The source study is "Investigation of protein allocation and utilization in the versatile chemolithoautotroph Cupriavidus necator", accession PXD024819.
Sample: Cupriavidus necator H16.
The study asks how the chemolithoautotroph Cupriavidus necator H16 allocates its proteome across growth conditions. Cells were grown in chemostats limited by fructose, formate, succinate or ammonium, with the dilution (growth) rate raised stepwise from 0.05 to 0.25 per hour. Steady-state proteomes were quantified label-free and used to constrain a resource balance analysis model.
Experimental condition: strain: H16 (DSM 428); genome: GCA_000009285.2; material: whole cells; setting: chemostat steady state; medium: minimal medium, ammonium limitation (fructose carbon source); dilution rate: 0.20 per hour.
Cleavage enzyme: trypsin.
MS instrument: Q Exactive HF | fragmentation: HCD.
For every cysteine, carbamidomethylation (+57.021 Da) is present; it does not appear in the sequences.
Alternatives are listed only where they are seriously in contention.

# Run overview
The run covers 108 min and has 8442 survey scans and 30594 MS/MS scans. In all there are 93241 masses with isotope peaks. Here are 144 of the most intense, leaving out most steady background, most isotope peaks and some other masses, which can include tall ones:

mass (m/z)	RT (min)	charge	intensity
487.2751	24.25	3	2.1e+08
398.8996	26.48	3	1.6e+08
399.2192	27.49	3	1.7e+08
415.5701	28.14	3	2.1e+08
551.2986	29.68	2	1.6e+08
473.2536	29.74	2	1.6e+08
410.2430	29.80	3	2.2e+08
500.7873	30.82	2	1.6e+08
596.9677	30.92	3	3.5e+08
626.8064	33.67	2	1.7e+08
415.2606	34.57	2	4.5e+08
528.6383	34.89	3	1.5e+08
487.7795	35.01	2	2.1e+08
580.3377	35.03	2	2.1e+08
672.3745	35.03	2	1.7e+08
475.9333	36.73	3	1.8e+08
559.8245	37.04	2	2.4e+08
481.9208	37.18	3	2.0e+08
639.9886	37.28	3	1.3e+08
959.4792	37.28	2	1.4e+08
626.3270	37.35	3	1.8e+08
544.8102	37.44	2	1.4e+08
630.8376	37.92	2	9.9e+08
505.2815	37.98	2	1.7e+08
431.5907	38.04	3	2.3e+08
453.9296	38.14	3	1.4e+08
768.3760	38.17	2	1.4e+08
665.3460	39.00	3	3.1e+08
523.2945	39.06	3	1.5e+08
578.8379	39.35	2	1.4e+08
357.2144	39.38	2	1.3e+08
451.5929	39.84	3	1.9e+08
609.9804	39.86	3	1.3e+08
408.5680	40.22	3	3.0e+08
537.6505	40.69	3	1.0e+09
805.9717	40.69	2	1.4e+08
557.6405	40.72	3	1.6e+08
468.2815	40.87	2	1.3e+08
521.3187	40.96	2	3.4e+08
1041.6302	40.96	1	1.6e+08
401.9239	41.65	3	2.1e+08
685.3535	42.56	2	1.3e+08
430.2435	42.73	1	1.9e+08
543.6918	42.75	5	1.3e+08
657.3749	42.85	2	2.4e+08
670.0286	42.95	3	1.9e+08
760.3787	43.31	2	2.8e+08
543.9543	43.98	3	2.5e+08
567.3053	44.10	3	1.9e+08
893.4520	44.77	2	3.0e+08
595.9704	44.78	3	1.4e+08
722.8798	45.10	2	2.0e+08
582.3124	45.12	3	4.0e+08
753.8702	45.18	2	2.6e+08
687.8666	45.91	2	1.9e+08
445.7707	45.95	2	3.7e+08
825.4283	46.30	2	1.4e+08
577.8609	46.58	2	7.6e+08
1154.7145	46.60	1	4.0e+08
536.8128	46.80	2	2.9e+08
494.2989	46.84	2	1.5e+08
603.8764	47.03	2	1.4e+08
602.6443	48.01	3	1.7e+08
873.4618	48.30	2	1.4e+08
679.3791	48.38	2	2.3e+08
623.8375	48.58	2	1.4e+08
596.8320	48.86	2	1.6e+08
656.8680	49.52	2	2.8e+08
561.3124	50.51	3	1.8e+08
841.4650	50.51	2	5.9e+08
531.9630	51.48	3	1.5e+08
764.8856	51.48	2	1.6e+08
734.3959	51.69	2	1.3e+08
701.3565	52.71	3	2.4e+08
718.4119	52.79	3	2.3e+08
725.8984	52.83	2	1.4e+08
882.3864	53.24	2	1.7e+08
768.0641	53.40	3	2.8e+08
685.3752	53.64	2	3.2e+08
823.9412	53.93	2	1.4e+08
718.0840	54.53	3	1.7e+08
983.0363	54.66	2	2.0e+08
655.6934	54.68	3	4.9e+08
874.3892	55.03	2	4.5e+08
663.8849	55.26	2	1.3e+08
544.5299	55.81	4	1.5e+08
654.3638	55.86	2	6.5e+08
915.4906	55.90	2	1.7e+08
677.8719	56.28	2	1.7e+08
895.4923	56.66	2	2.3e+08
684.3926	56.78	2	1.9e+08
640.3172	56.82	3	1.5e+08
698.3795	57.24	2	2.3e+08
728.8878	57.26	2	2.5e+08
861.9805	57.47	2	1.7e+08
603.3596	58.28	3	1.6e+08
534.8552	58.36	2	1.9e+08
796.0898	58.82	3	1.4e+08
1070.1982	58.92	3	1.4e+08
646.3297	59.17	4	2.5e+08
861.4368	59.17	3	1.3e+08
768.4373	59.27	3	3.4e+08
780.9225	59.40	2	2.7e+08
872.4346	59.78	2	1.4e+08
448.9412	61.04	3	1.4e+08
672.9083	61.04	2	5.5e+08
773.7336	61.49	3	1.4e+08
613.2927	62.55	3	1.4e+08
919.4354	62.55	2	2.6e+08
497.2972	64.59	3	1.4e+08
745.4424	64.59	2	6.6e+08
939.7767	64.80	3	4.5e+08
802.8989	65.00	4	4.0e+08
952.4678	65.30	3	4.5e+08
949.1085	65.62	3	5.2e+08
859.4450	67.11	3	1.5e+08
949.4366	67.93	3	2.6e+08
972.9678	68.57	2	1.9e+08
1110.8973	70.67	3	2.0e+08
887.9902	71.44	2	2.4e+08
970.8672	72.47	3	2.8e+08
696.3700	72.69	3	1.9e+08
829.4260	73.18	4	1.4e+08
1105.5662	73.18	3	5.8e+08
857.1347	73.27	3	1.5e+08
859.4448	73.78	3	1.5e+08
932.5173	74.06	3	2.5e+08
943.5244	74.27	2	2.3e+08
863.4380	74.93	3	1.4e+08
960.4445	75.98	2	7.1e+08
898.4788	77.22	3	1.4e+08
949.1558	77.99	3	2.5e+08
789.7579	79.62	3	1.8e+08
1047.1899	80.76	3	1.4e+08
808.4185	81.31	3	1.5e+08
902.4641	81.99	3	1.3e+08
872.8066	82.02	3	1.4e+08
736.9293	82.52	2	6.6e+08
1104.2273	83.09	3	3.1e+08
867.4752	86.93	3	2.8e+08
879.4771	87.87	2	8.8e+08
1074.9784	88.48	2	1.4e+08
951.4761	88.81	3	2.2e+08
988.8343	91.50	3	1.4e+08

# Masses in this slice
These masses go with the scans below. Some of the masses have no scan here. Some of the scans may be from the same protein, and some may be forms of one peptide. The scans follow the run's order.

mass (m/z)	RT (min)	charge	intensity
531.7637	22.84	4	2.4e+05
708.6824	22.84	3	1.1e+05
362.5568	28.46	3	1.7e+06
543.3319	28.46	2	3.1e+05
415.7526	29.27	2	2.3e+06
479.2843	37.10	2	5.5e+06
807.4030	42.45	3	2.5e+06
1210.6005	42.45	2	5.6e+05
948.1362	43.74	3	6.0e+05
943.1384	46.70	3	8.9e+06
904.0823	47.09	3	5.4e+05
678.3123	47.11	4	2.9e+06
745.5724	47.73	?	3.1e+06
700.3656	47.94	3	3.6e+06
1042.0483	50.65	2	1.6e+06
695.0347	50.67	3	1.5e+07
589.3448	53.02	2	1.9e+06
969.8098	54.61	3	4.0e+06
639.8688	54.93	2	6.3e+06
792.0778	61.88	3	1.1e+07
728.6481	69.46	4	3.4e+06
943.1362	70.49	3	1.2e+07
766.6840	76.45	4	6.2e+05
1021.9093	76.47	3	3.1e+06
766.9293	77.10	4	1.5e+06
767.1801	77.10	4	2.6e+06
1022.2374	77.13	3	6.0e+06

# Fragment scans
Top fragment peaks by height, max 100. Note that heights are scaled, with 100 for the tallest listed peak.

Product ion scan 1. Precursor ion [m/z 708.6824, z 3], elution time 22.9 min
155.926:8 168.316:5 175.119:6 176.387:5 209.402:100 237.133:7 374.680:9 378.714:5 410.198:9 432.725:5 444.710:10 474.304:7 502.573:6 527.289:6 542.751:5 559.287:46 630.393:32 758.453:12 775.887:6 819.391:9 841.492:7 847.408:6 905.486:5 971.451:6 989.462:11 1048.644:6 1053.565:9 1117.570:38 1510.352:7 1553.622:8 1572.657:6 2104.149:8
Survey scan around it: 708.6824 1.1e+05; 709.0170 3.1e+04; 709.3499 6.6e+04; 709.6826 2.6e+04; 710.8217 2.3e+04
Ranked matches:
1) VHHNLM[+15.9949]ASTPDM[+15.9949]QGVTVVR (confidence 99%)
Protein: Bifunctional chorismate mutase/prephenate dehydratase (pheA, Q0KDI2)
Assigned peaks: 175.12 = y1, 474.30 = y4, 630.39 = y6, 758.45 = y7, 905.49 = y8, 1117.57 = y10, 559.29 = y10++, 237.13 = b2, 374.68 = b6++, 819.39 = b7, 410.20 = b7++, 841.49 = y8-CH4SO, 1053.57 = y10-CH4SO, 527.29 = y10-CH4SO++, 444.71 = b8-H2O++, 989.46 = b9-H2O

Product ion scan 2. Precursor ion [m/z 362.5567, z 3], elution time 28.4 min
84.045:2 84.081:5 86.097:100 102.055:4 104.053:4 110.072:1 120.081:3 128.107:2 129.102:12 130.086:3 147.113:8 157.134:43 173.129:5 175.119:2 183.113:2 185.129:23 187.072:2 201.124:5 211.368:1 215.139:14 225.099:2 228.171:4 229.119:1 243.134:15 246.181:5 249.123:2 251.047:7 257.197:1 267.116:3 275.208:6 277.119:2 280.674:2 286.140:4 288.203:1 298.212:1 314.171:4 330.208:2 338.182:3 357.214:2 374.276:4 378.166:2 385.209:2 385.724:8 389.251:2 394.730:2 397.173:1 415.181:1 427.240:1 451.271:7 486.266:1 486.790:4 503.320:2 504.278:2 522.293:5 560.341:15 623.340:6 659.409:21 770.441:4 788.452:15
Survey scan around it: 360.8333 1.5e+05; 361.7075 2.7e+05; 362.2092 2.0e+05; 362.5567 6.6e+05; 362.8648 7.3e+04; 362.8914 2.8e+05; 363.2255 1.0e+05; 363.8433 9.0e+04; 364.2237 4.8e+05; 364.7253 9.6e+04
Ranked matches:
1) LALEVGEVKK (confidence 99%)
Protein: Bifunctional chorismate mutase/prephenate dehydratase (pheA, Q0KDI2)
Assigned peaks: 147.11 = y1, 275.21 = y2, 374.28 = y3, 503.32 = y4, 560.34 = y5, 280.67 = y5++, 659.41 = y6, 330.21 = y6++, 788.45 = y7, 394.73 = y7++, 451.27 = y8++, 486.79 = y9++, 185.13 = b2, 298.21 = b3, 129.10 = y1-H2O, 130.09 = y1-NH3, 257.20 = y2-H2O, 770.44 = y7-H2O, 385.72 = y7-H2O++, 157.13 = a2, 187.07 = internal-GE, 201.12 = internal-EV-CO, 215.14 = internal-LE-CO, 228.17 = internal-VK, 229.12 = internal-EV, 243.13 = internal-LE, 286.14 = internal-EVG, 314.17 = internal-ALE, 357.21 = internal-EVK, 385.21 = internal-VGEV, 415.18 = internal-EVGE, 84.05 = immonium E-H2O, 84.08 = immonium K-NH3, 86.10 = immonium L/I, 102.06 = immonium E

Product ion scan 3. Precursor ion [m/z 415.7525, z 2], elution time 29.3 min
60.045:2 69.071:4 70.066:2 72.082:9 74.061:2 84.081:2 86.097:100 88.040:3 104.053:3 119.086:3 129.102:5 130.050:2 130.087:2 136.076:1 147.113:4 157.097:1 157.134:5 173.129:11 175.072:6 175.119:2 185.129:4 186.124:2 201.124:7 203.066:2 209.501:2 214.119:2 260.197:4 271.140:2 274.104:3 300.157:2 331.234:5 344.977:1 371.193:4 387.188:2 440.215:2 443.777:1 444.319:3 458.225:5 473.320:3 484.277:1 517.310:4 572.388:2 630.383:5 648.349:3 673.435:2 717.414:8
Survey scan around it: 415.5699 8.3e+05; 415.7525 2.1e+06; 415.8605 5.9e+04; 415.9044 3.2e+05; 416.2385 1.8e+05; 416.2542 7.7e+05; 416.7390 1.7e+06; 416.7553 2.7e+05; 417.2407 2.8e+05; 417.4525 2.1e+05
Ranked matches:
1) ISGEIALK (confidence 99%)
Protein: Bifunctional chorismate mutase/prephenate dehydratase (pheA, Q0KDI2)
Assigned peaks: 147.11 = y1, 260.20 = y2, 331.23 = y3, 444.32 = y4, 630.38 = y6, 717.41 = y7, 201.12 = b2, 387.19 = b4, 129.10 = y1-H2O, 130.09 = y1-NH3, 173.13 = a2, 157.13 = internal-IA-CO, 185.13 = internal-IA, 274.10 = internal-SGE, 300.16 = internal-GEI, 371.19 = internal-GEIA, 60.05 = immonium S, 84.08 = immonium K-NH3, 86.10 = immonium L/I

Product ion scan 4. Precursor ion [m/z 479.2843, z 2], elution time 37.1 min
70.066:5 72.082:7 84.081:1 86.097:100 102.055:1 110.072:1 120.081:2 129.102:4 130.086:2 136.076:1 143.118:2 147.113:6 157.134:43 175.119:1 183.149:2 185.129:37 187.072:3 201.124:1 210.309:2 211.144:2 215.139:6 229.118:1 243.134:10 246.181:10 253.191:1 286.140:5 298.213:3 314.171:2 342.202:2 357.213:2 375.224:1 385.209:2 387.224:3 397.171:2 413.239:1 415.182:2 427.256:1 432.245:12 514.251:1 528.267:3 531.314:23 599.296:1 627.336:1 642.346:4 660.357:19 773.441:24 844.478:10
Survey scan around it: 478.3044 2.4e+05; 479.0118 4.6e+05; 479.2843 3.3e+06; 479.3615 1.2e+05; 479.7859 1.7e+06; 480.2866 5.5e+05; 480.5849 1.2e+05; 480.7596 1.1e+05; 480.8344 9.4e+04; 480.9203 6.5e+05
Relative to scan 2, the neutral mass is about 128.09 Da lighter. The peaks in common include that scan's b2, b3 and y1. Shifted by that mass: that scan's y3 to 246.18 (y2 here), y4 to 375.22 (y3 here), y5 to 432.25 (y4 here), y6 to 531.31 (y5 here), y7 to 660.36 (y6 here).
Ranked matches:
1) LALEVGEVK (confidence 99%)
Protein: Bifunctional chorismate mutase/prephenate dehydratase (pheA, Q0KDI2)
Assigned peaks: 147.11 = y1, 246.18 = y2, 375.22 = y3, 432.25 = y4, 531.31 = y5, 660.36 = y6, 773.44 = y7, 387.22 = y7++, 844.48 = y8, 185.13 = b2, 298.21 = b3, 427.26 = b4, 129.10 = y1-H2O, 130.09 = y1-NH3, 357.21 = y3-H2O, 642.35 = y6-H2O, 157.13 = a2, 187.07 = internal-GE, 201.12 = internal-EV-CO, 215.14 = internal-LE-CO, 229.12 = internal-EV, 243.13 = internal-LE, 286.14 = internal-EVG, 314.17 = internal-ALE, 342.20 = internal-LEV, 385.21 = internal-VGEV, 413.24 = internal-ALEV, 415.18 = internal-EVGE, 72.08 = immonium V, 84.08 = immonium K-NH3, 86.10 = immonium L/I, 102.06 = immonium E

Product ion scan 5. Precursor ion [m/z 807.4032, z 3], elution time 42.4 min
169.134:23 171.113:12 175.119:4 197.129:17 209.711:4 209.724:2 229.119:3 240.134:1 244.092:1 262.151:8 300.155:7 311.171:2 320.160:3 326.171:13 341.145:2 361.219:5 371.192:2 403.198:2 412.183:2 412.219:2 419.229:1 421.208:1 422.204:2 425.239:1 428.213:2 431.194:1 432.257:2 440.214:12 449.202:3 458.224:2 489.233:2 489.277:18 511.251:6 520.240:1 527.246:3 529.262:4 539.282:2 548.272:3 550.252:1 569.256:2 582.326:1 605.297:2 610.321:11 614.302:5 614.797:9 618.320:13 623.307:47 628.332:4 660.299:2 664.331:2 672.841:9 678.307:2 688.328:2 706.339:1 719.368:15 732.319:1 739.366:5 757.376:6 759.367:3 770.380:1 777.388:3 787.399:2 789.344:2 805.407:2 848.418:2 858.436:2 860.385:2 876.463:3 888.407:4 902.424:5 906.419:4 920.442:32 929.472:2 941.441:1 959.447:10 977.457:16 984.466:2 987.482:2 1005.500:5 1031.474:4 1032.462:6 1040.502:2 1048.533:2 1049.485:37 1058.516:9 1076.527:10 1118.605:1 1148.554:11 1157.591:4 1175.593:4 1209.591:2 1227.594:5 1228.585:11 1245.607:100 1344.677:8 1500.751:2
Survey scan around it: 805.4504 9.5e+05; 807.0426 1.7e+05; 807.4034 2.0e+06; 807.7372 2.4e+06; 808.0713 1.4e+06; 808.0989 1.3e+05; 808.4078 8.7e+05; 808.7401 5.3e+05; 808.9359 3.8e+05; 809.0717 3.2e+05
Ranked matches:
1) AVEAGTVEYGVVPVENSTEGAVSR (confidence 99%)
Protein: Bifunctional chorismate mutase/prephenate dehydratase (pheA, Q0KDI2)
Assigned peaks: 175.12 = y1, 262.15 = y2, 361.22 = y3, 432.26 = y4, 489.28 = y5, 618.32 = y6, 719.37 = y7, 1049.49 = y10, 1148.55 = y11, 1245.61 = y12, 623.31 = y12++, 1344.68 = y13, 672.84 = y13++, 171.11 = b2, 300.16 = b3, 371.19 = b4, 428.21 = b5, 529.26 = b6, 628.33 = b7, 757.38 = b8, 920.44 = b9, 977.46 = b10, 1076.53 = b11, 1175.59 = b12, 1500.75 = b15, 1031.47 = y10-H2O, 1032.46 = y10-NH3, 1227.59 = y12-H2O, 1228.59 = y12-NH3, 614.30 = y12-H2O++, 614.80 = y12-NH3++, 664.33 = y13-NH3++, 511.25 = b6-H2O, 610.32 = b7-H2O, 739.37 = b8-H2O, 902.42 = b9-H2O, 959.45 = b10-H2O, 1058.52 = b11-H2O, 1157.59 = b12-H2O, 1048.53 = a11, 169.13 = internal-VP-CO, 197.13 = internal-VP, 229.12 = internal-VE, 244.09 = internal-EN, 320.16 = internal-YGV, 326.17 = internal-PVE, 419.23 = internal-YGVV, 425.24 = internal-VPVE, 440.21 = internal-PVEN, 449.20 = internal-VEYG, 527.25 = internal-PVENS

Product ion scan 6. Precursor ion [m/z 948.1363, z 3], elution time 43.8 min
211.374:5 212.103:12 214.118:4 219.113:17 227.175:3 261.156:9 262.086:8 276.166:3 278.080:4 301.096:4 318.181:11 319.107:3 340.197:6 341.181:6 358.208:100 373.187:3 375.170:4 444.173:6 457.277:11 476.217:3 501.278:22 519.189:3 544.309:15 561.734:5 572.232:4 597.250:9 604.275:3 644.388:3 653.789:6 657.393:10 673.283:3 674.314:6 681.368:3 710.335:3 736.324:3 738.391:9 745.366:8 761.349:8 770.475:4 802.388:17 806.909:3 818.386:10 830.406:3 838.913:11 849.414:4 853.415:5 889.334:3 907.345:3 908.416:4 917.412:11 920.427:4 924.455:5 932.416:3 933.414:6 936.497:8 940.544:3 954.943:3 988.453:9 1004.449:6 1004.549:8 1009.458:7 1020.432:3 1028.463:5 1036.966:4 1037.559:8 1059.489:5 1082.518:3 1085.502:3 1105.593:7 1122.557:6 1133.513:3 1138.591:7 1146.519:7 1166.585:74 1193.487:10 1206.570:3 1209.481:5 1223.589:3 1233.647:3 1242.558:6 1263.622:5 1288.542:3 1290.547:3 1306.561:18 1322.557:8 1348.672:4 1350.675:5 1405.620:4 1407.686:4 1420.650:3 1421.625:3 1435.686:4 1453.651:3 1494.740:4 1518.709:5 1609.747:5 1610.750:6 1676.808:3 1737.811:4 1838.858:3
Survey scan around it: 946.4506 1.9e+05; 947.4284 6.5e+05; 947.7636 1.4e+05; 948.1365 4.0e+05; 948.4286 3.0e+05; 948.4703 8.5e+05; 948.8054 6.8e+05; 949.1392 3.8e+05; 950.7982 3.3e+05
Ranked matches:
1) FAVIGRYETEPSGSDQTSM[+15.9949]ILSVPNK (confidence 99%)
Protein: Bifunctional chorismate mutase/prephenate dehydratase (pheA, Q0KDI2)
Assigned peaks: 261.16 = y2, 358.21 = y3, 457.28 = y4, 544.31 = y5, 657.39 = y6, 770.48 = y7, 1004.55 = y9, 1105.59 = y10, 1233.65 = y11, 1348.67 = y12, 1676.81 = y16, 838.91 = y16++, 1206.57 = y22++, 219.11 = b2, 318.18 = b3, 644.39 = b6, 936.50 = b8, 1166.59 = b10, 1350.68 = b12, 1407.69 = b13, 1609.75 = b15, 1737.81 = b16, 1838.86 = b17, 1036.97 = b19++, 340.20 = y3-H2O, 341.18 = y3-NH3, 940.54 = y9-CH4SO, 806.91 = y16-CH4SO++, 830.41 = y16-NH3++, 954.94 = b18-NH3++, 1138.59 = a10, 212.10 = internal-PN, 227.18 = internal-IL, 444.17 = internal-PSGSD, 572.23 = internal-PSGSDQ, 1610.75 = b15 13C

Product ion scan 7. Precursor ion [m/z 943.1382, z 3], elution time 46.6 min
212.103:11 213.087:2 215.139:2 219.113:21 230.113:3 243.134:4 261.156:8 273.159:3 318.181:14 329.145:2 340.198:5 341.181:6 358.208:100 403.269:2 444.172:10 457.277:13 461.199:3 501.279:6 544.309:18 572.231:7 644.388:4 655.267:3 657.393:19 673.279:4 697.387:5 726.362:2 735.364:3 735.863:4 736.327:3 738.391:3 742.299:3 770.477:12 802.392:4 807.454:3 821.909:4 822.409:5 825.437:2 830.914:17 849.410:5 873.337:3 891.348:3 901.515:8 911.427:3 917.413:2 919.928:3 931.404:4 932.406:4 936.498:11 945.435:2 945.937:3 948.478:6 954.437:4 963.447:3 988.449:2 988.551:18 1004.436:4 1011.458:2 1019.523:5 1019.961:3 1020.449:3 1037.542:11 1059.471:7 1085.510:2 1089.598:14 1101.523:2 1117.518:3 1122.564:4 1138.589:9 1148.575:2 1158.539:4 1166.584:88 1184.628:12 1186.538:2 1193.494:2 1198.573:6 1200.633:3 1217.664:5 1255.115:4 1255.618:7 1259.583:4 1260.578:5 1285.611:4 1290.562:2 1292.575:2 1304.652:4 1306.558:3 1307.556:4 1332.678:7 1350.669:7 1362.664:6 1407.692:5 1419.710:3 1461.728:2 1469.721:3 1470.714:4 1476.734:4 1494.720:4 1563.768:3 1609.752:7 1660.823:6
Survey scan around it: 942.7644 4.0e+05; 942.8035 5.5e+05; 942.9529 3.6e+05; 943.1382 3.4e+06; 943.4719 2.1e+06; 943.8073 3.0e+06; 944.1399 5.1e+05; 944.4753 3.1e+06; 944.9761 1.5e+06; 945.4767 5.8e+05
Ranked matches:
1) FAVIGRYETEPSGSDQTSMILSVPNK selected as M+1 (confidence 99%)
Protein: Bifunctional chorismate mutase/prephenate dehydratase (pheA, Q0KDI2)
Assigned peaks: 261.16 = y2, 358.21 = y3, 457.28 = y4, 544.31 = y5, 657.39 = y6, 770.48 = y7, 901.52 = y8, 988.55 = y9, 1089.60 = y10, 1217.66 = y11, 1332.68 = y12, 1419.71 = y13, 1476.73 = y14, 1563.77 = y15, 1660.82 = y16, 830.91 = y16++, 1198.57 = y22++, 1255.12 = y23++, 1304.65 = y24++, 219.11 = b2, 318.18 = b3, 644.39 = b6, 807.45 = b7, 936.50 = b8, 1037.54 = b9, 1166.58 = b10, 1350.67 = b12, 1407.69 = b13, 1494.72 = b14, 1609.75 = b15, 919.93 = b17++, 963.45 = b18++, 1085.51 = b20++, 340.20 = y3-H2O, 341.18 = y3-NH3, 1200.63 = y11-NH3, 821.91 = y16-H2O++, 822.41 = y16-NH3++, 1019.52 = b9-H2O, 1148.58 = b10-H2O, 911.43 = b17-NH3++, 954.44 = b18-H2O++, 1019.96 = b19-H2O++, 1020.45 = b19-NH3++, 1138.59 = a10, 212.10 = internal-PN, 230.11 = internal-QT, 329.15 = internal-PSGS, 444.17 = internal-PSGSD, 572.23 = internal-PSGSDQ, 1255.62 = y23++ 13C

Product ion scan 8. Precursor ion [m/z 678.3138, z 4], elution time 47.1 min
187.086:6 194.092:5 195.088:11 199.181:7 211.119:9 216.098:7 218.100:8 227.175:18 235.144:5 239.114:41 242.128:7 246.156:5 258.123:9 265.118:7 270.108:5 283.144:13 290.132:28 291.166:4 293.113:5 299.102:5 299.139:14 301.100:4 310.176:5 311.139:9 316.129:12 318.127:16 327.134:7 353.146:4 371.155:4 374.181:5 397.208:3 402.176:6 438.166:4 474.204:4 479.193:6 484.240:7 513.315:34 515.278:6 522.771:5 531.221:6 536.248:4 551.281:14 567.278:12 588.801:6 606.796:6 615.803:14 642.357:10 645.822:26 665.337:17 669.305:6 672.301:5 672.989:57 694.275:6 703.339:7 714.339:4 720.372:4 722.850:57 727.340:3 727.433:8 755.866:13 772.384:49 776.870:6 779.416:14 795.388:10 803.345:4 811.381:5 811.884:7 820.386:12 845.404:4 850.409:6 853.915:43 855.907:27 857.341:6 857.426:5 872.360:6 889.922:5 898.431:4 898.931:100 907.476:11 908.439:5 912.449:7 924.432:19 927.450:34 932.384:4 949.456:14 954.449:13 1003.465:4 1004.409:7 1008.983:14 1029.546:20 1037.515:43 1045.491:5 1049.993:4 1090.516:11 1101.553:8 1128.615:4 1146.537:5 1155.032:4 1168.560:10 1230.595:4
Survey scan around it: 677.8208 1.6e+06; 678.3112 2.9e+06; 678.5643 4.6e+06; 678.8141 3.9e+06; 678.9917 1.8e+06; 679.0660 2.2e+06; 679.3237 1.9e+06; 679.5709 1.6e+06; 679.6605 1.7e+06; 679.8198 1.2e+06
Ranked matches:
1) SGAWEYYFYVDVEGHQHEPAVAR (confidence 99%)
Protein: Bifunctional chorismate mutase/prephenate dehydratase (pheA, Q0KDI2)
Assigned peaks: 246.16 = y2, 513.32 = y5, 642.36 = y6, 779.42 = y7, 907.48 = y8, 522.77 = y9++, 1101.55 = y10, 551.28 = y10++, 1230.60 = y11, 615.80 = y11++, 665.34 = y12++, 722.85 = y13++, 772.38 = y14++, 853.92 = y15++, 927.45 = y16++, 1008.98 = y17++, 672.99 = y17+++, 1090.52 = y18++, 727.34 = y18+++, 1155.03 = y19++, 216.10 = b3, 402.18 = b4, 531.22 = b5, 857.34 = b7, 1004.41 = b8, 606.80 = y11-H2O++, 714.34 = y13-NH3++, 845.40 = y15-NH3++, 374.18 = a4, 397.21 = internal-EPAV, 474.20 = internal-YYF, 479.19 = internal-WEY

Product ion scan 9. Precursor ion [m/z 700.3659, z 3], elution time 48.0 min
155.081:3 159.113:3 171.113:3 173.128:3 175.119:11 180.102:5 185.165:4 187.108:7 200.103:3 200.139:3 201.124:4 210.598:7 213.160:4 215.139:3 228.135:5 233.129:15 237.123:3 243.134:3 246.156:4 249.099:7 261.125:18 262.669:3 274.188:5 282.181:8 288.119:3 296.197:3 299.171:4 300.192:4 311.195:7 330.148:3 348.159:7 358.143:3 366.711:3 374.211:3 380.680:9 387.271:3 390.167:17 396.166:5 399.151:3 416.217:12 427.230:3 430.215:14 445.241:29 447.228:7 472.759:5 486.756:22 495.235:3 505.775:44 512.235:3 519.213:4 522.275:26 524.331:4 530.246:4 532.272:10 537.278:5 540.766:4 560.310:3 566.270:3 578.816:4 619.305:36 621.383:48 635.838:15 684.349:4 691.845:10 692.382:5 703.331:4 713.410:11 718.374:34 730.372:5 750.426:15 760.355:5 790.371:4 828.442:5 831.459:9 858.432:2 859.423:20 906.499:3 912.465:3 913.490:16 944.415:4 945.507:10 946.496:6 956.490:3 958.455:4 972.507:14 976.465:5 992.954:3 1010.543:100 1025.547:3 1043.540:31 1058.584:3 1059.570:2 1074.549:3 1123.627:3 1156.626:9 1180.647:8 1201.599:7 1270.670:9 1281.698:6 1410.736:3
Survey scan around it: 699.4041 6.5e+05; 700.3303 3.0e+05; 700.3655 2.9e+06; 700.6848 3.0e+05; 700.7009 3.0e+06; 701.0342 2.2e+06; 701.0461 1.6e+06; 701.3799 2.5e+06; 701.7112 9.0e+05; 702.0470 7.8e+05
Ranked matches:
1) VSIM[+15.9949]LEETGLPYEPHLVR (confidence 99%)
Protein: Glutathione S-transferase (H16_B0571, Q0K3Q6)
Assigned peaks: 175.12 = y1, 274.19 = y2, 387.27 = y3, 524.33 = y4, 262.67 = y4++, 621.38 = y5, 311.20 = y5++, 750.43 = y6, 913.49 = y7, 1010.54 = y8, 505.78 = y8++, 1123.63 = y9, 1180.65 = y10, 1281.70 = y11, 1410.74 = y12, 187.11 = b2, 300.19 = b3, 447.23 = b4, 560.31 = b5, 976.47 = b9, 366.71 = y6-H2O++, 282.18 = b3-H2O, 912.47 = b9-CH4SO, 958.46 = b9-H2O, 1025.55 = b10-CH4SO, 159.11 = a2, 288.12 = internal-ETG, 330.15 = internal-SIM[+15.9949]-H2O, 348.16 = internal-SIM[+15.9949], 374.21 = internal-IM[+15.9949]L, 390.17 = internal-M[+15.9949]LE, 519.21 = internal-M[+15.9949]LEE

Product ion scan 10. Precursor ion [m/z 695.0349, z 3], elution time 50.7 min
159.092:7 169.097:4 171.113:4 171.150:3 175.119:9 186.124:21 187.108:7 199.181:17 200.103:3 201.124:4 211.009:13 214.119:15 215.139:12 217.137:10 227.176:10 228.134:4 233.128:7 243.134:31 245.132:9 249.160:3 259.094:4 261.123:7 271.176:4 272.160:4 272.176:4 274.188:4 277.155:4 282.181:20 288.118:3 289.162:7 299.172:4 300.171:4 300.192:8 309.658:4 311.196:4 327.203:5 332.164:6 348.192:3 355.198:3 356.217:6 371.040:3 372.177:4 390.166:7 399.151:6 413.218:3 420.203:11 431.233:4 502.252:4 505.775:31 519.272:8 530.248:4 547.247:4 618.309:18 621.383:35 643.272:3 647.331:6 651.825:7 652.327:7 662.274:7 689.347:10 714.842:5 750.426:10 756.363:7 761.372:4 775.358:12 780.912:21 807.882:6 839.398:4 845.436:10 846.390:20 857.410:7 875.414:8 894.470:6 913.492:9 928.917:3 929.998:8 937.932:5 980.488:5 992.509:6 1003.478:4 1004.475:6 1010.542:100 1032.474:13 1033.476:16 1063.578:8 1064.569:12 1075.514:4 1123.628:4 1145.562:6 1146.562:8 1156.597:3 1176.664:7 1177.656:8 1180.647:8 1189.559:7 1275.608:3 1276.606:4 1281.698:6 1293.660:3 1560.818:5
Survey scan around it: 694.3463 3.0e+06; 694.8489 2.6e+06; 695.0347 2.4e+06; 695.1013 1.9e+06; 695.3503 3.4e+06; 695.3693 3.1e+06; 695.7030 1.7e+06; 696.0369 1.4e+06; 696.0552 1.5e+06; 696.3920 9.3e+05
Against scan 9, this peptide measures about 15.99 Da lighter. The peaks in common include scan 9's y5++, y6, y7, y8, y8++, y9, y10 and y11. Moved by the same mass: that scan's b4 to 431.23.
Ranked matches:
1) VSIMLEETGLPYEPHLVR (confidence 99%)
Protein: Glutathione S-transferase (H16_B0571, Q0K3Q6)
Assigned peaks: 175.12 = y1, 274.19 = y2, 621.38 = y5, 311.20 = y5++, 750.43 = y6, 913.49 = y7, 1010.54 = y8, 505.78 = y8++, 1123.63 = y9, 1180.65 = y10, 1281.70 = y11, 992.51 = y17++, 187.11 = b2, 300.19 = b3, 431.23 = b4, 169.10 = b2-H2O, 282.18 = b3-H2O, 413.22 = b4-H2O, 272.16 = internal-TGL, 288.12 = internal-ETG, 332.16 = internal-SIM, 372.18 = internal-LEE, 390.17 = internal-PYE

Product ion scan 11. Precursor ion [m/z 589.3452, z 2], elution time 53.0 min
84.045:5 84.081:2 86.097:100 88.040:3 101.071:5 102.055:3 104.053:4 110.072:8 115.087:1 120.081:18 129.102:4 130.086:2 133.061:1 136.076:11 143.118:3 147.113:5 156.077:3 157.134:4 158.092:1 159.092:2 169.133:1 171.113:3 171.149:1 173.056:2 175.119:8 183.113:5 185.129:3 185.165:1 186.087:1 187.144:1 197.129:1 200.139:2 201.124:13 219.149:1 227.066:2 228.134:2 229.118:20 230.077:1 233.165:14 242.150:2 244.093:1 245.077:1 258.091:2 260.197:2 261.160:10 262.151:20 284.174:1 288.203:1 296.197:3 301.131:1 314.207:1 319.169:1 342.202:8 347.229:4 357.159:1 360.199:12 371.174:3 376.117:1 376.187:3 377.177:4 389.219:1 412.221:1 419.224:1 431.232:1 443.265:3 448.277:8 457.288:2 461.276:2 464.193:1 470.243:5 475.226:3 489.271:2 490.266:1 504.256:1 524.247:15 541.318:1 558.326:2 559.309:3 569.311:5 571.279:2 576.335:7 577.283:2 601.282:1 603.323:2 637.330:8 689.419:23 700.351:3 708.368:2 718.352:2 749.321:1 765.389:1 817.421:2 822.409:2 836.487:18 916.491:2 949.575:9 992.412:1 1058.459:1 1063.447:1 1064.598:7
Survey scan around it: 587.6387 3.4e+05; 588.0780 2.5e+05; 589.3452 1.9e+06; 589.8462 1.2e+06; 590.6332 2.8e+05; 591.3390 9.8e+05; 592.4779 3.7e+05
Ranked matches:
1) LDLFLQTSLK (confidence 99%)
Protein: Bifunctional chorismate mutase/prephenate dehydratase (pheA, Q0KDI2)
Assigned peaks: 147.11 = y1, 260.20 = y2, 347.23 = y3, 448.28 = y4, 576.34 = y5, 689.42 = y6, 836.49 = y7, 949.58 = y8, 1064.60 = y9, 229.12 = b2, 342.20 = b3, 489.27 = b4, 129.10 = y1-H2O, 130.09 = y1-NH3, 558.33 = y5-H2O, 559.31 = y5-NH3, 201.12 = a2, 314.21 = a3, 461.28 = a4, 233.17 = internal-LF-CO, 242.15 = internal-LQ, 261.16 = internal-LF, 376.19 = internal-DLF, 389.22 = internal-FLQ, 490.27 = internal-FLQT, 84.05 = immonium Q-NH3, 84.08 = immonium K-NH3, 86.10 = immonium L/I, 88.04 = immonium D, 101.07 = immonium Q, 120.08 = immonium F

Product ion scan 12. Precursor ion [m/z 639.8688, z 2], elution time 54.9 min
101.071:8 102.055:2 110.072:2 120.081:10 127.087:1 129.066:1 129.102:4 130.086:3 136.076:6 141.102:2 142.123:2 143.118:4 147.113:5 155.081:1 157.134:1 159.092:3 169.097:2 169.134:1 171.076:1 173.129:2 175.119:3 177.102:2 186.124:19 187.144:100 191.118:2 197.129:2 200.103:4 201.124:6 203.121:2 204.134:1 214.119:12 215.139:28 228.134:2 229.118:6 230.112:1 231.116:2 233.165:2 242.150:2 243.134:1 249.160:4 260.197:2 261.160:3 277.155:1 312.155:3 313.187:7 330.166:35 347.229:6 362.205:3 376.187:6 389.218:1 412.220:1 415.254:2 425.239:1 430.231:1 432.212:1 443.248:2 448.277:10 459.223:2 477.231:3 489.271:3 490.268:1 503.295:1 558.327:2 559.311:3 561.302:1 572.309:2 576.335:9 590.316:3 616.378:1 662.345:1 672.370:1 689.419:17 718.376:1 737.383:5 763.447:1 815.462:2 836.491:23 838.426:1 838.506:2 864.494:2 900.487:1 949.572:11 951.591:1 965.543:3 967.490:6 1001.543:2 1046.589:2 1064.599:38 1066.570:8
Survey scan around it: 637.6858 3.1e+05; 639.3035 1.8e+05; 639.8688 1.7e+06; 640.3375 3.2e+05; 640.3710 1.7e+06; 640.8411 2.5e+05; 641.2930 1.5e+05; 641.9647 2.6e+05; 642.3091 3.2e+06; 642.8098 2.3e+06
Against scan 11, this peptide measures about 101.05 Da heavier. Recurring here: scan 11's y2, y3, y4, y5, y6, y7, y8 and y9. Moved by the same mass: scan 11's b2 to 330.17 (b3 here), b3 to 443.25 (b4 here), b4 to 590.32 (b5 here).
Ranked matches:
1) TLDLFLQTSLK (confidence 99%)
Protein: Bifunctional chorismate mutase/prephenate dehydratase (pheA, Q0KDI2)
Assigned peaks: 147.11 = y1, 260.20 = y2, 347.23 = y3, 448.28 = y4, 576.34 = y5, 689.42 = y6, 836.49 = y7, 949.57 = y8, 1064.60 = y9, 215.14 = b2, 330.17 = b3, 443.25 = b4, 590.32 = b5, 129.10 = y1-H2O, 130.09 = y1-NH3, 558.33 = y5-H2O, 559.31 = y5-NH3, 1046.59 = y9-H2O, 197.13 = b2-H2O, 312.16 = b3-H2O, 425.24 = b4-H2O, 572.31 = b5-H2O, 187.14 = a2, 415.25 = a4, 173.13 = internal-SL-CO, 201.12 = internal-SL, 229.12 = internal-LD, 230.11 = internal-QT, 233.17 = internal-LF-CO, 242.15 = internal-LQ, 261.16 = internal-LF, 376.19 = internal-DLF, 389.22 = internal-FLQ, 430.23 = internal-LQTS, 489.27 = internal-LDLF, 490.27 = internal-FLQT, 101.07 = immonium Q, 120.08 = immonium F
Another precursor seems to contribute: GAALTTFISLAGR [z=2] - 129.07 = b2, 175.12 = y1, 200.10 = b3, 313.19 = b4, 503.30 = y5, 616.38 = y6, 763.45 = y7, 864.49 = y8, 965.54 = y9

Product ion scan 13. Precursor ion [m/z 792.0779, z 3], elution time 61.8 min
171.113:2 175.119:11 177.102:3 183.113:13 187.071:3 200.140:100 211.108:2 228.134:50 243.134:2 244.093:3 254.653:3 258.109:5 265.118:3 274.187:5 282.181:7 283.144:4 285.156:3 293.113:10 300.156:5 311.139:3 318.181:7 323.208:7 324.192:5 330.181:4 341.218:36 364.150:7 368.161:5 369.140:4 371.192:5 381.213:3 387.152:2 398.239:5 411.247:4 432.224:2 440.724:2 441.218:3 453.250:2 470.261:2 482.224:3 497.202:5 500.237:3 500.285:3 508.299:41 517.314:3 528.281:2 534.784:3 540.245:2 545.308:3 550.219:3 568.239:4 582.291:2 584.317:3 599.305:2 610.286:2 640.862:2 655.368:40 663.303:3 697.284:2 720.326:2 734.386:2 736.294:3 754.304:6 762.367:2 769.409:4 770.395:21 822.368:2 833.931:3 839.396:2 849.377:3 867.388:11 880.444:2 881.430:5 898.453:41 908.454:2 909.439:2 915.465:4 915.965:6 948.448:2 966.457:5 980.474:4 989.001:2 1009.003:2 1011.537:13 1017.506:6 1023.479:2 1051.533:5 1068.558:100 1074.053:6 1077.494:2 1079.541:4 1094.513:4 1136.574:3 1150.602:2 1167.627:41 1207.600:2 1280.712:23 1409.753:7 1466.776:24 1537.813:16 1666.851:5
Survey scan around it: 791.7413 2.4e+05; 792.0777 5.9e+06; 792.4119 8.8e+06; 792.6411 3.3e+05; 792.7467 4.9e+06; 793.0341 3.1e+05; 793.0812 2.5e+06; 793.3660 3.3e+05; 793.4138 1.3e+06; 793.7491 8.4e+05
Ranked matches:
1) NLLGFYEAGELVGIQDFPHVR (confidence 99%)
Protein: Glutathione S-transferase (H16_B0571, Q0K3Q6)
Assigned peaks: 175.12 = y1, 274.19 = y2, 411.25 = y3, 508.30 = y4, 254.65 = y4++, 655.37 = y5, 770.40 = y6, 898.45 = y7, 1011.54 = y8, 1068.56 = y9, 534.78 = y9++, 1167.63 = y10, 584.32 = y10++, 1280.71 = y11, 640.86 = y11++, 1409.75 = y12, 1466.78 = y13, 1537.81 = y14, 769.41 = y14++, 1666.85 = y15, 833.93 = y15++, 915.47 = y16++, 989.00 = y17++, 1017.51 = y18++, 1074.05 = y19++, 228.13 = b2, 341.22 = b3, 398.24 = b4, 545.31 = b5, 908.45 = b8, 1094.51 = b10, 1207.60 = b11, 880.44 = y7-H2O, 881.43 = y7-NH3, 440.72 = y7-H2O++, 441.22 = y7-NH3++, 1051.53 = y9-NH3, 1150.60 = y10-NH3, 1009.00 = y18-NH3++, 211.11 = b2-NH3, 323.21 = b3-H2O, 324.19 = b3-NH3, 381.21 = b4-NH3, 528.28 = b5-NH3, 948.45 = b9-NH3, 1077.49 = b10-NH3, 200.14 = a2, 517.31 = a5, 171.11 = internal-LG, 187.07 = internal-GE, 243.13 = internal-EL, 244.09 = internal-QD, 258.11 = internal-EAG, 265.12 = internal-YE-CO, 283.14 = internal-FY-CO, 293.11 = internal-YE, 300.16 = internal-GEL, 311.14 = internal-FY, 318.18 = internal-LGF, 364.15 = internal-YEA, 368.16 = internal-GFY, 371.19 = internal-AGEL, 387.15 = internal-EAGE, 497.20 = internal-GFYE, 915.97 = y16++ 13C

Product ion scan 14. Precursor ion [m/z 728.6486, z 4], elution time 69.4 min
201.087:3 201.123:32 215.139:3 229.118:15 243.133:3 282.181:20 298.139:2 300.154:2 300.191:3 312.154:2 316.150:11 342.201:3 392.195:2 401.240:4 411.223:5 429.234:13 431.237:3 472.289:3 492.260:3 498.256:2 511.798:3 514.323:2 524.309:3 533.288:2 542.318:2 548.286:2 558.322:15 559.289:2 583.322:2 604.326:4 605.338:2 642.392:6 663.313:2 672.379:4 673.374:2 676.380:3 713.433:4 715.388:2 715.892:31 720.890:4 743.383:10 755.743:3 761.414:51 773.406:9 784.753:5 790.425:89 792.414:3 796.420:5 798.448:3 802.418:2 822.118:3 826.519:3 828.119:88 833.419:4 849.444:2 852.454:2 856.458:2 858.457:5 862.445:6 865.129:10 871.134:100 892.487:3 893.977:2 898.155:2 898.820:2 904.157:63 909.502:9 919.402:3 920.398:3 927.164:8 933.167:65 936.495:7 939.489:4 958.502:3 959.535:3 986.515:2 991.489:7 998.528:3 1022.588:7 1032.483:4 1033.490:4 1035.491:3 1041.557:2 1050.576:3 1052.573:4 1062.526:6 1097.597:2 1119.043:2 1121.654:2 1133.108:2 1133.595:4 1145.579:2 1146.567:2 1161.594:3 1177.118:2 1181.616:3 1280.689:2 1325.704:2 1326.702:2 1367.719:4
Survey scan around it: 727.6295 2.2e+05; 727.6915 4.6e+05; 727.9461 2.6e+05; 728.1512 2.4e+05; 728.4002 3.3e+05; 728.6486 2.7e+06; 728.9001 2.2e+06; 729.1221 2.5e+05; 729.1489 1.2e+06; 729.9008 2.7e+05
Ranked matches:
1) LSVELSPLREQIDTVDRELLAMLNR selected as M+1 (confidence 99%)
Protein: Bifunctional chorismate mutase/prephenate dehydratase (pheA, Q0KDI2)
Assigned peaks: 533.29 = y4, 604.33 = y5, 959.54 = y8, 558.32 = y9++, 715.89 = y12++, 773.41 = y13++, 893.98 = y15++, 958.50 = y16++, 761.41 = y19+++, 790.43 = y20+++, 828.12 = y21+++, 871.13 = y22+++, 904.16 = y23+++, 933.17 = y24+++, 201.12 = b2, 300.19 = b3, 429.23 = b4, 542.32 = b5, 1097.60 = b19++, 1133.11 = y19-NH3++, 282.18 = b3-H2O, 411.22 = b4-H2O, 524.31 = b5-H2O, 401.24 = a4, 514.32 = a5, 215.14 = internal-EL-CO, 229.12 = internal-VE, 243.13 = internal-EL, 298.14 = internal-SVE-H2O, 316.15 = internal-SVE, 342.20 = internal-VEL

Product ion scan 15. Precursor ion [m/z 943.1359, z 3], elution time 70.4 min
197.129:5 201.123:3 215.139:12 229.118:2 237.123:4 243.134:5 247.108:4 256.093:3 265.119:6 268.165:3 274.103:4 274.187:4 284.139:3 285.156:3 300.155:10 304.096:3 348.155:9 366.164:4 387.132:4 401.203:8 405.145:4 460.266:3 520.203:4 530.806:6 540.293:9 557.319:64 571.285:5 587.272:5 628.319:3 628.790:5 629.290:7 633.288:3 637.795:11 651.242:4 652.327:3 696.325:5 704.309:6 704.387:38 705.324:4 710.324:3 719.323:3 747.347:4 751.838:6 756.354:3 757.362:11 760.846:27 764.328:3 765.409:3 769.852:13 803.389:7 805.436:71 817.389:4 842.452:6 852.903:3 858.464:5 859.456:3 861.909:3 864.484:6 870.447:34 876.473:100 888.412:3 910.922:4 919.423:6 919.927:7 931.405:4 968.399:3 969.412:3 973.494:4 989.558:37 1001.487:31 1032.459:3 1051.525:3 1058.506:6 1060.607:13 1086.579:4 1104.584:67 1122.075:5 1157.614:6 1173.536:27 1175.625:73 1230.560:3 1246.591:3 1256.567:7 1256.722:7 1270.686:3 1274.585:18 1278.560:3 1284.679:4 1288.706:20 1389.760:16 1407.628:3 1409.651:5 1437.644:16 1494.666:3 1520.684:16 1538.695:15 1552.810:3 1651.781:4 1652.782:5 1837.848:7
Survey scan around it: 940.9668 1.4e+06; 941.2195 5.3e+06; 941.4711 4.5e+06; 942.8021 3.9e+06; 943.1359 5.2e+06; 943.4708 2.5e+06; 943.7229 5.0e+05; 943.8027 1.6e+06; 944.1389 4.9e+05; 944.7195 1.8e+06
Ranked matches:
1) LEGRDWIMGDTYTIADIATFPWVR selected as M+1 (confidence 99%)
Protein: Glutathione S-transferase (H16_B0571, Q0K3Q6)
Assigned peaks: 274.19 = y2, 460.27 = y3, 557.32 = y4, 704.39 = y5, 805.44 = y6, 876.47 = y7, 989.56 = y8, 1104.58 = y9, 1175.63 = y10, 1288.71 = y11, 1389.76 = y12, 1552.81 = y13, 243.13 = b2, 300.16 = b3, 571.29 = b5, 757.36 = b6, 870.45 = b7, 1001.49 = b8, 1058.51 = b9, 1173.54 = b10, 587.27 = b10++, 1274.59 = b11, 637.80 = b11++, 1437.64 = b12, 719.32 = b12++, 1538.70 = b13, 769.85 = b13++, 1651.78 = b14, 861.91 = b15++, 1837.85 = b16, 919.42 = b16++, 540.29 = y4-NH3, 858.46 = y7-H2O, 1086.58 = y9-H2O, 1157.61 = y10-H2O, 1270.69 = y11-H2O, 1256.57 = b11-H2O, 628.79 = b11-H2O++, 710.32 = b12-H2O++, 1520.68 = b13-H2O, 760.85 = b13-H2O++, 817.39 = b14-H2O++, 852.90 = b15-H2O++, 215.14 = a2, 842.45 = a7, 973.49 = a8, 1246.59 = a11, 1409.65 = a12, 201.12 = internal-DI-CO, 229.12 = internal-DI, 237.12 = internal-TY-CO, 247.11 = internal-TY-H2O, 256.09 = internal-GDT-H2O, 265.12 = internal-TY, 274.10 = internal-GDT, 284.14 = internal-PW, 304.10 = internal-MGD, 348.16 = internal-TYT-H2O, 366.16 = internal-TYT, 401.20 = internal-TIAD, 405.15 = internal-MGDT, 629.29 = b11-H2O++ 13C, 919.93 = b16++ 13C, 1652.78 = b14 13C

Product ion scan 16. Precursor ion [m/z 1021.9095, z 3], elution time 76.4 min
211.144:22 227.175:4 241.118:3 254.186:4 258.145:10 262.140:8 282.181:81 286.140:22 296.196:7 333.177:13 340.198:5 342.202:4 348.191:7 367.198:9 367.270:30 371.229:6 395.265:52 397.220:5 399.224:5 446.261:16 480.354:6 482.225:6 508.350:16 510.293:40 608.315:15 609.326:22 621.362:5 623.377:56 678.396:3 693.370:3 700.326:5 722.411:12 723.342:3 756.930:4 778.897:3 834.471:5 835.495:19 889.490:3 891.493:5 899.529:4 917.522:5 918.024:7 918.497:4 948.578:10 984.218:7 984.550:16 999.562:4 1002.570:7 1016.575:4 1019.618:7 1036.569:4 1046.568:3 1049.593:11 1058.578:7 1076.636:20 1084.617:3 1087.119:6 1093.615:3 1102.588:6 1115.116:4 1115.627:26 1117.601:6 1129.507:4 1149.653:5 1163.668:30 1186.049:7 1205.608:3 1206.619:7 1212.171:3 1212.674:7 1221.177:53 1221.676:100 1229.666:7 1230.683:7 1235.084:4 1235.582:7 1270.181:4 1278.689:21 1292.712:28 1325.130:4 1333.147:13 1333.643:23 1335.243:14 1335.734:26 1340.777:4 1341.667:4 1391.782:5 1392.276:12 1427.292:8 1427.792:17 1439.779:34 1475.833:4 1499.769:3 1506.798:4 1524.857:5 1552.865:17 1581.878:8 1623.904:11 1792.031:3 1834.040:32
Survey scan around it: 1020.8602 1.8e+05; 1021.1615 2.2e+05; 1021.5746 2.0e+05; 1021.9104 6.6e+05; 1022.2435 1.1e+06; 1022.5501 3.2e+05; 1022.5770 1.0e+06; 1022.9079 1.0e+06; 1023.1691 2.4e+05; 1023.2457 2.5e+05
Ranked matches:
1) IPAILDPNGPGGKPLALFESGAILLYLADK (confidence 99%)
Protein: Glutathione S-transferase (H16_B0571, Q0K3Q6)
Assigned peaks: 262.14 = y2, 333.18 = y3, 446.26 = y4, 609.33 = y5, 722.41 = y6, 835.50 = y7, 948.58 = y8, 1019.62 = y9, 1076.64 = y10, 1163.67 = y11, 1292.71 = y12, 1439.78 = y13, 1552.87 = y14, 1623.90 = y15, 1834.04 = y17, 917.52 = y17++, 1087.12 = y21++, 1115.63 = y22++, 1221.18 = y24++, 1278.69 = y25++, 1335.24 = y26++, 1391.78 = y27++, 1427.29 = y28++, 984.22 = y29+++, 211.14 = b2, 282.18 = b3, 395.27 = b4, 508.35 = b5, 623.38 = b6, 834.47 = b8, 891.49 = b9, 1102.59 = b12, 1230.68 = b13, 1058.58 = b22++, 1115.12 = b23++, 1212.17 = y24-H2O++, 1270.18 = y25-NH3++, 1212.67 = b13-H2O, 254.19 = a3, 367.27 = a4, 480.35 = a5, 227.18 = internal-IL, 340.20 = internal-PGGK, 342.20 = internal-ILD, 348.19 = internal-YLA, 510.29 = internal-PAILD, 918.02 = y17++ 13C, 984.55 = y29+++ 13C, 1221.68 = y24++ 13C, 1335.73 = y26++ 13C, 1392.28 = y27++ 13C, 1427.79 = y28++ 13C

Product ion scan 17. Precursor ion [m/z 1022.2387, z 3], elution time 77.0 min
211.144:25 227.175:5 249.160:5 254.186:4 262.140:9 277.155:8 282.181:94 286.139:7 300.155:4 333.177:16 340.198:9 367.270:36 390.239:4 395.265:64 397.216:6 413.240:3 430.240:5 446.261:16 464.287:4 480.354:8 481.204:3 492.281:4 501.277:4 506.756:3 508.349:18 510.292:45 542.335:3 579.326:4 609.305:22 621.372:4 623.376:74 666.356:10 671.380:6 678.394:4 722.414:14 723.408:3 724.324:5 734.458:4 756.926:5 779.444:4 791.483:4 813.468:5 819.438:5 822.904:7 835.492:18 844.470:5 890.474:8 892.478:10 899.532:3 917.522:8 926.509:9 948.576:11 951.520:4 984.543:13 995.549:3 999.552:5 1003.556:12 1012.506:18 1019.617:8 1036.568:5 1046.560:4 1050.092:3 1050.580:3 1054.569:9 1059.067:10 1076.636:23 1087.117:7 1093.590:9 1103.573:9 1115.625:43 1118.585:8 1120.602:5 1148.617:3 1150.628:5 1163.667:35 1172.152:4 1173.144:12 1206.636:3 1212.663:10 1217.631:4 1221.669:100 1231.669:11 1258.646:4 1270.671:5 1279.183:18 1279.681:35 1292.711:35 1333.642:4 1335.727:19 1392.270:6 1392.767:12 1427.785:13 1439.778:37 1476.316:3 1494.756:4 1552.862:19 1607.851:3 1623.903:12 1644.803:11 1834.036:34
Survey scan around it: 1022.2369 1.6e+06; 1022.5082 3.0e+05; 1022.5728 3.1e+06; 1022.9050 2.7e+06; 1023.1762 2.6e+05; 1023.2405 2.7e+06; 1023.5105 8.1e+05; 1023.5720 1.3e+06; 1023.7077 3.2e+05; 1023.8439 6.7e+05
Relative to scan 16, the neutral mass is about 0.99 Da heavier. The peaks in common include that scan's y11, y12, y13, y14, y15, y17, y17++ and y21++. Shifted by that mass, divided by the ion's charge: scan 16's b9 to 892.48, b12 to 1103.57, b13 to 1231.67, b22++ to 1059.07, y24++ to 1221.67.
Ranked matches:
1) IPAILDPN[+0.9840]GPGGKPLALFESGAILLYLADK (confidence 99%)
Protein: Glutathione S-transferase (H16_B0571, Q0K3Q6)
Assigned peaks: 262.14 = y2, 333.18 = y3, 446.26 = y4, 722.41 = y6, 835.49 = y7, 948.58 = y8, 1019.62 = y9, 1076.64 = y10, 1163.67 = y11, 1292.71 = y12, 1439.78 = y13, 1552.86 = y14, 1623.90 = y15, 1834.04 = y17, 917.52 = y17++, 1087.12 = y21++, 1173.14 = y23++, 1221.67 = y24++, 1279.18 = y25++, 1335.73 = y26++, 1392.27 = y27++, 1427.79 = y28++, 1476.32 = y29++, 984.54 = y29+++, 211.14 = b2, 282.18 = b3, 395.27 = b4, 508.35 = b5, 623.38 = b6, 892.48 = b9, 1046.56 = b11, 1103.57 = b12, 1231.67 = b13, 756.93 = b16++, 813.47 = b17++, 951.52 = b19++, 1059.07 = b22++, 1172.15 = b24++, 1212.66 = y24-H2O++, 1270.67 = y25-NH3++, 254.19 = a3, 367.27 = a4, 480.35 = a5, 227.18 = internal-IL, 249.16 = internal-LY-CO, 277.16 = internal-LY, 300.16 = internal-LAD, 340.20 = internal-PGGK, 390.24 = internal-LLY, 413.24 = internal-AILD, 481.20 = internal-PN[+0.9840]GPGG, 510.29 = internal-PAILD, 542.34 = internal-PLALF, 671.38 = internal-PLALFE, 1279.68 = y25++ 13C, 1392.77 = y27++ 13C

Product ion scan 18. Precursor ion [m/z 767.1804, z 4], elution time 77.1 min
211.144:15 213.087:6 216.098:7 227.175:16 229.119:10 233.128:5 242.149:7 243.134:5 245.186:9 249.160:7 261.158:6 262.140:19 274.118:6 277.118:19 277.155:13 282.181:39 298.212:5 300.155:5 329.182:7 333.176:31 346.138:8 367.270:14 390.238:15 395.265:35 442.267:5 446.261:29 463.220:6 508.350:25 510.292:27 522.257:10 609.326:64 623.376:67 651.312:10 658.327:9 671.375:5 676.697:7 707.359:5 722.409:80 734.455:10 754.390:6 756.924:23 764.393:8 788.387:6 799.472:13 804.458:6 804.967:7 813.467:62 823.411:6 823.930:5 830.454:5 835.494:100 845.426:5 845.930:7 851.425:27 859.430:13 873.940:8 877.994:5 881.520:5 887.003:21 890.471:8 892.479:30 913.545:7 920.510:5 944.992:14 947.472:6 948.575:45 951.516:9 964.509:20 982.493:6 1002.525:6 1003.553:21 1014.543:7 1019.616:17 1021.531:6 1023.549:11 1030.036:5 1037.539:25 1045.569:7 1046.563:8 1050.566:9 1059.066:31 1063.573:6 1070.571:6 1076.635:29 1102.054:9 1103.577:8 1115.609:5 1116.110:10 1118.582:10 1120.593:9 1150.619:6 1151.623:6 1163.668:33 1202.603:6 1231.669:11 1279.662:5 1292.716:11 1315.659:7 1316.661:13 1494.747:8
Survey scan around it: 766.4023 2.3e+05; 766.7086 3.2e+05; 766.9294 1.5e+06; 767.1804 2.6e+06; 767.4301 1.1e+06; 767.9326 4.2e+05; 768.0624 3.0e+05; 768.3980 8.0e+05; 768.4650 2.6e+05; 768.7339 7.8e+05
Ranked matches:
1) IPAILDPN[+0.9840]GPGGKPLALFESGAILLYLADK selected as M+1 (confidence 90%)
Protein: Glutathione S-transferase (H16_B0571, Q0K3Q6)
Assigned peaks: 262.14 = y2, 333.18 = y3, 446.26 = y4, 609.33 = y5, 722.41 = y6, 835.49 = y7, 948.58 = y8, 1019.62 = y9, 1076.64 = y10, 1163.67 = y11, 1292.72 = y12, 211.14 = b2, 282.18 = b3, 395.27 = b4, 508.35 = b5, 623.38 = b6, 892.48 = b9, 1103.58 = b12, 1231.67 = b13, 756.92 = b16++, 813.47 = b17++, 887.00 = b18++, 951.52 = b19++, 1023.55 = b21++, 1059.07 = b22++, 1115.61 = b23++, 804.46 = b17-H2O++, 877.99 = b18-H2O++, 1014.54 = b21-H2O++, 367.27 = a4, 213.09 = internal-DP, 216.10 = internal-SGA, 227.18 = internal-IL, 229.12 = internal-LD, 242.15 = internal-GAI, 249.16 = internal-LY-CO, 261.16 = internal-LF, 277.12 = internal-FE, 277.16 = internal-LY, 298.21 = internal-AIL, 300.16 = internal-LAD, 329.18 = internal-SGAI, 390.24 = internal-LLY, 463.22 = internal-YLAD, 510.29 = internal-PAILD, 671.38 = internal-PLALFE, 1116.11 = b23++ 13C

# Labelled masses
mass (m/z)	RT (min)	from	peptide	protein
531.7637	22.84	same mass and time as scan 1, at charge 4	VHHNLM[+15.9949]ASTPDM[+15.9949]QGVTVVR	pheA
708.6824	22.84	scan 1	VHHNLM[+15.9949]ASTPDM[+15.9949]QGVTVVR	pheA
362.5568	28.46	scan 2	LALEVGEVKK	pheA
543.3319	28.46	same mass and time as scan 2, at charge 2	LALEVGEVKK	pheA
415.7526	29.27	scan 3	ISGEIALK	pheA
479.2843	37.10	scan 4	LALEVGEVK	pheA
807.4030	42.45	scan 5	AVEAGTVEYGVVPVENSTEGAVSR	pheA
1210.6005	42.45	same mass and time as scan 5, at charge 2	AVEAGTVEYGVVPVENSTEGAVSR	pheA
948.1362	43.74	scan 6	FAVIGRYETEPSGSDQTSM[+15.9949]ILSVPNK	pheA
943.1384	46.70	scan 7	FAVIGRYETEPSGSDQTSMILSVPNK selected as M+1	pheA
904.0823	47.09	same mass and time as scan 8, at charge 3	SGAWEYYFYVDVEGHQHEPAVAR	pheA
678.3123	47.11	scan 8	SGAWEYYFYVDVEGHQHEPAVAR	pheA
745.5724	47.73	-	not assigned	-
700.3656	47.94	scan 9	VSIM[+15.9949]LEETGLPYEPHLVR	Glutathione S-transferase (Q0K3Q6)
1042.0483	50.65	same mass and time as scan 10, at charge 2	VSIMLEETGLPYEPHLVR	Glutathione S-transferase (Q0K3Q6)
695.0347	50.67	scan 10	VSIMLEETGLPYEPHLVR	Glutathione S-transferase (Q0K3Q6)
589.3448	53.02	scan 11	LDLFLQTSLK	pheA
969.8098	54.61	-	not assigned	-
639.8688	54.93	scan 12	TLDLFLQTSLK	pheA
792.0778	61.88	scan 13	NLLGFYEAGELVGIQDFPHVR	Glutathione S-transferase (Q0K3Q6)
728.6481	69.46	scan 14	LSVELSPLREQIDTVDRELLAMLNR selected as M+1	pheA
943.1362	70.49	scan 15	LEGRDWIMGDTYTIADIATFPWVR selected as M+1	Glutathione S-transferase (Q0K3Q6)
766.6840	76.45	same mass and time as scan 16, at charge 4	IPAILDPNGPGGKPLALFESGAILLYLADK	Glutathione S-transferase (Q0K3Q6)
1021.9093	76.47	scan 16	IPAILDPNGPGGKPLALFESGAILLYLADK	Glutathione S-transferase (Q0K3Q6)
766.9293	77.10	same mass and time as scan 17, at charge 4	IPAILDPN[+0.9840]GPGGKPLALFESGAILLYLADK	Glutathione S-transferase (Q0K3Q6)
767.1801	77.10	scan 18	IPAILDPN[+0.9840]GPGGKPLALFESGAILLYLADK selected as M+1	Glutathione S-transferase (Q0K3Q6)
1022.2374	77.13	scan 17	IPAILDPN[+0.9840]GPGGKPLALFESGAILLYLADK	Glutathione S-transferase (Q0K3Q6)

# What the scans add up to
- Scans 1, 2, 3, 4, 5, 6, 7, 8, 11, 12 and 14: 10 peptides of Bifunctional chorismate mutase/prephenate dehydratase (pheA, Q0KDI2). These scans cover residues 31-55, 59-68, 156-217, 289-314 and 342-364 of its 386 residues.
- Scans 9, 10, 13, 15, 16, 17 and 18: 4 peptides of Glutathione S-transferase (H16_B0571, Q0K3Q6). These scans cover residues 34-51, 71-100 and 168-212 of its 234 residues.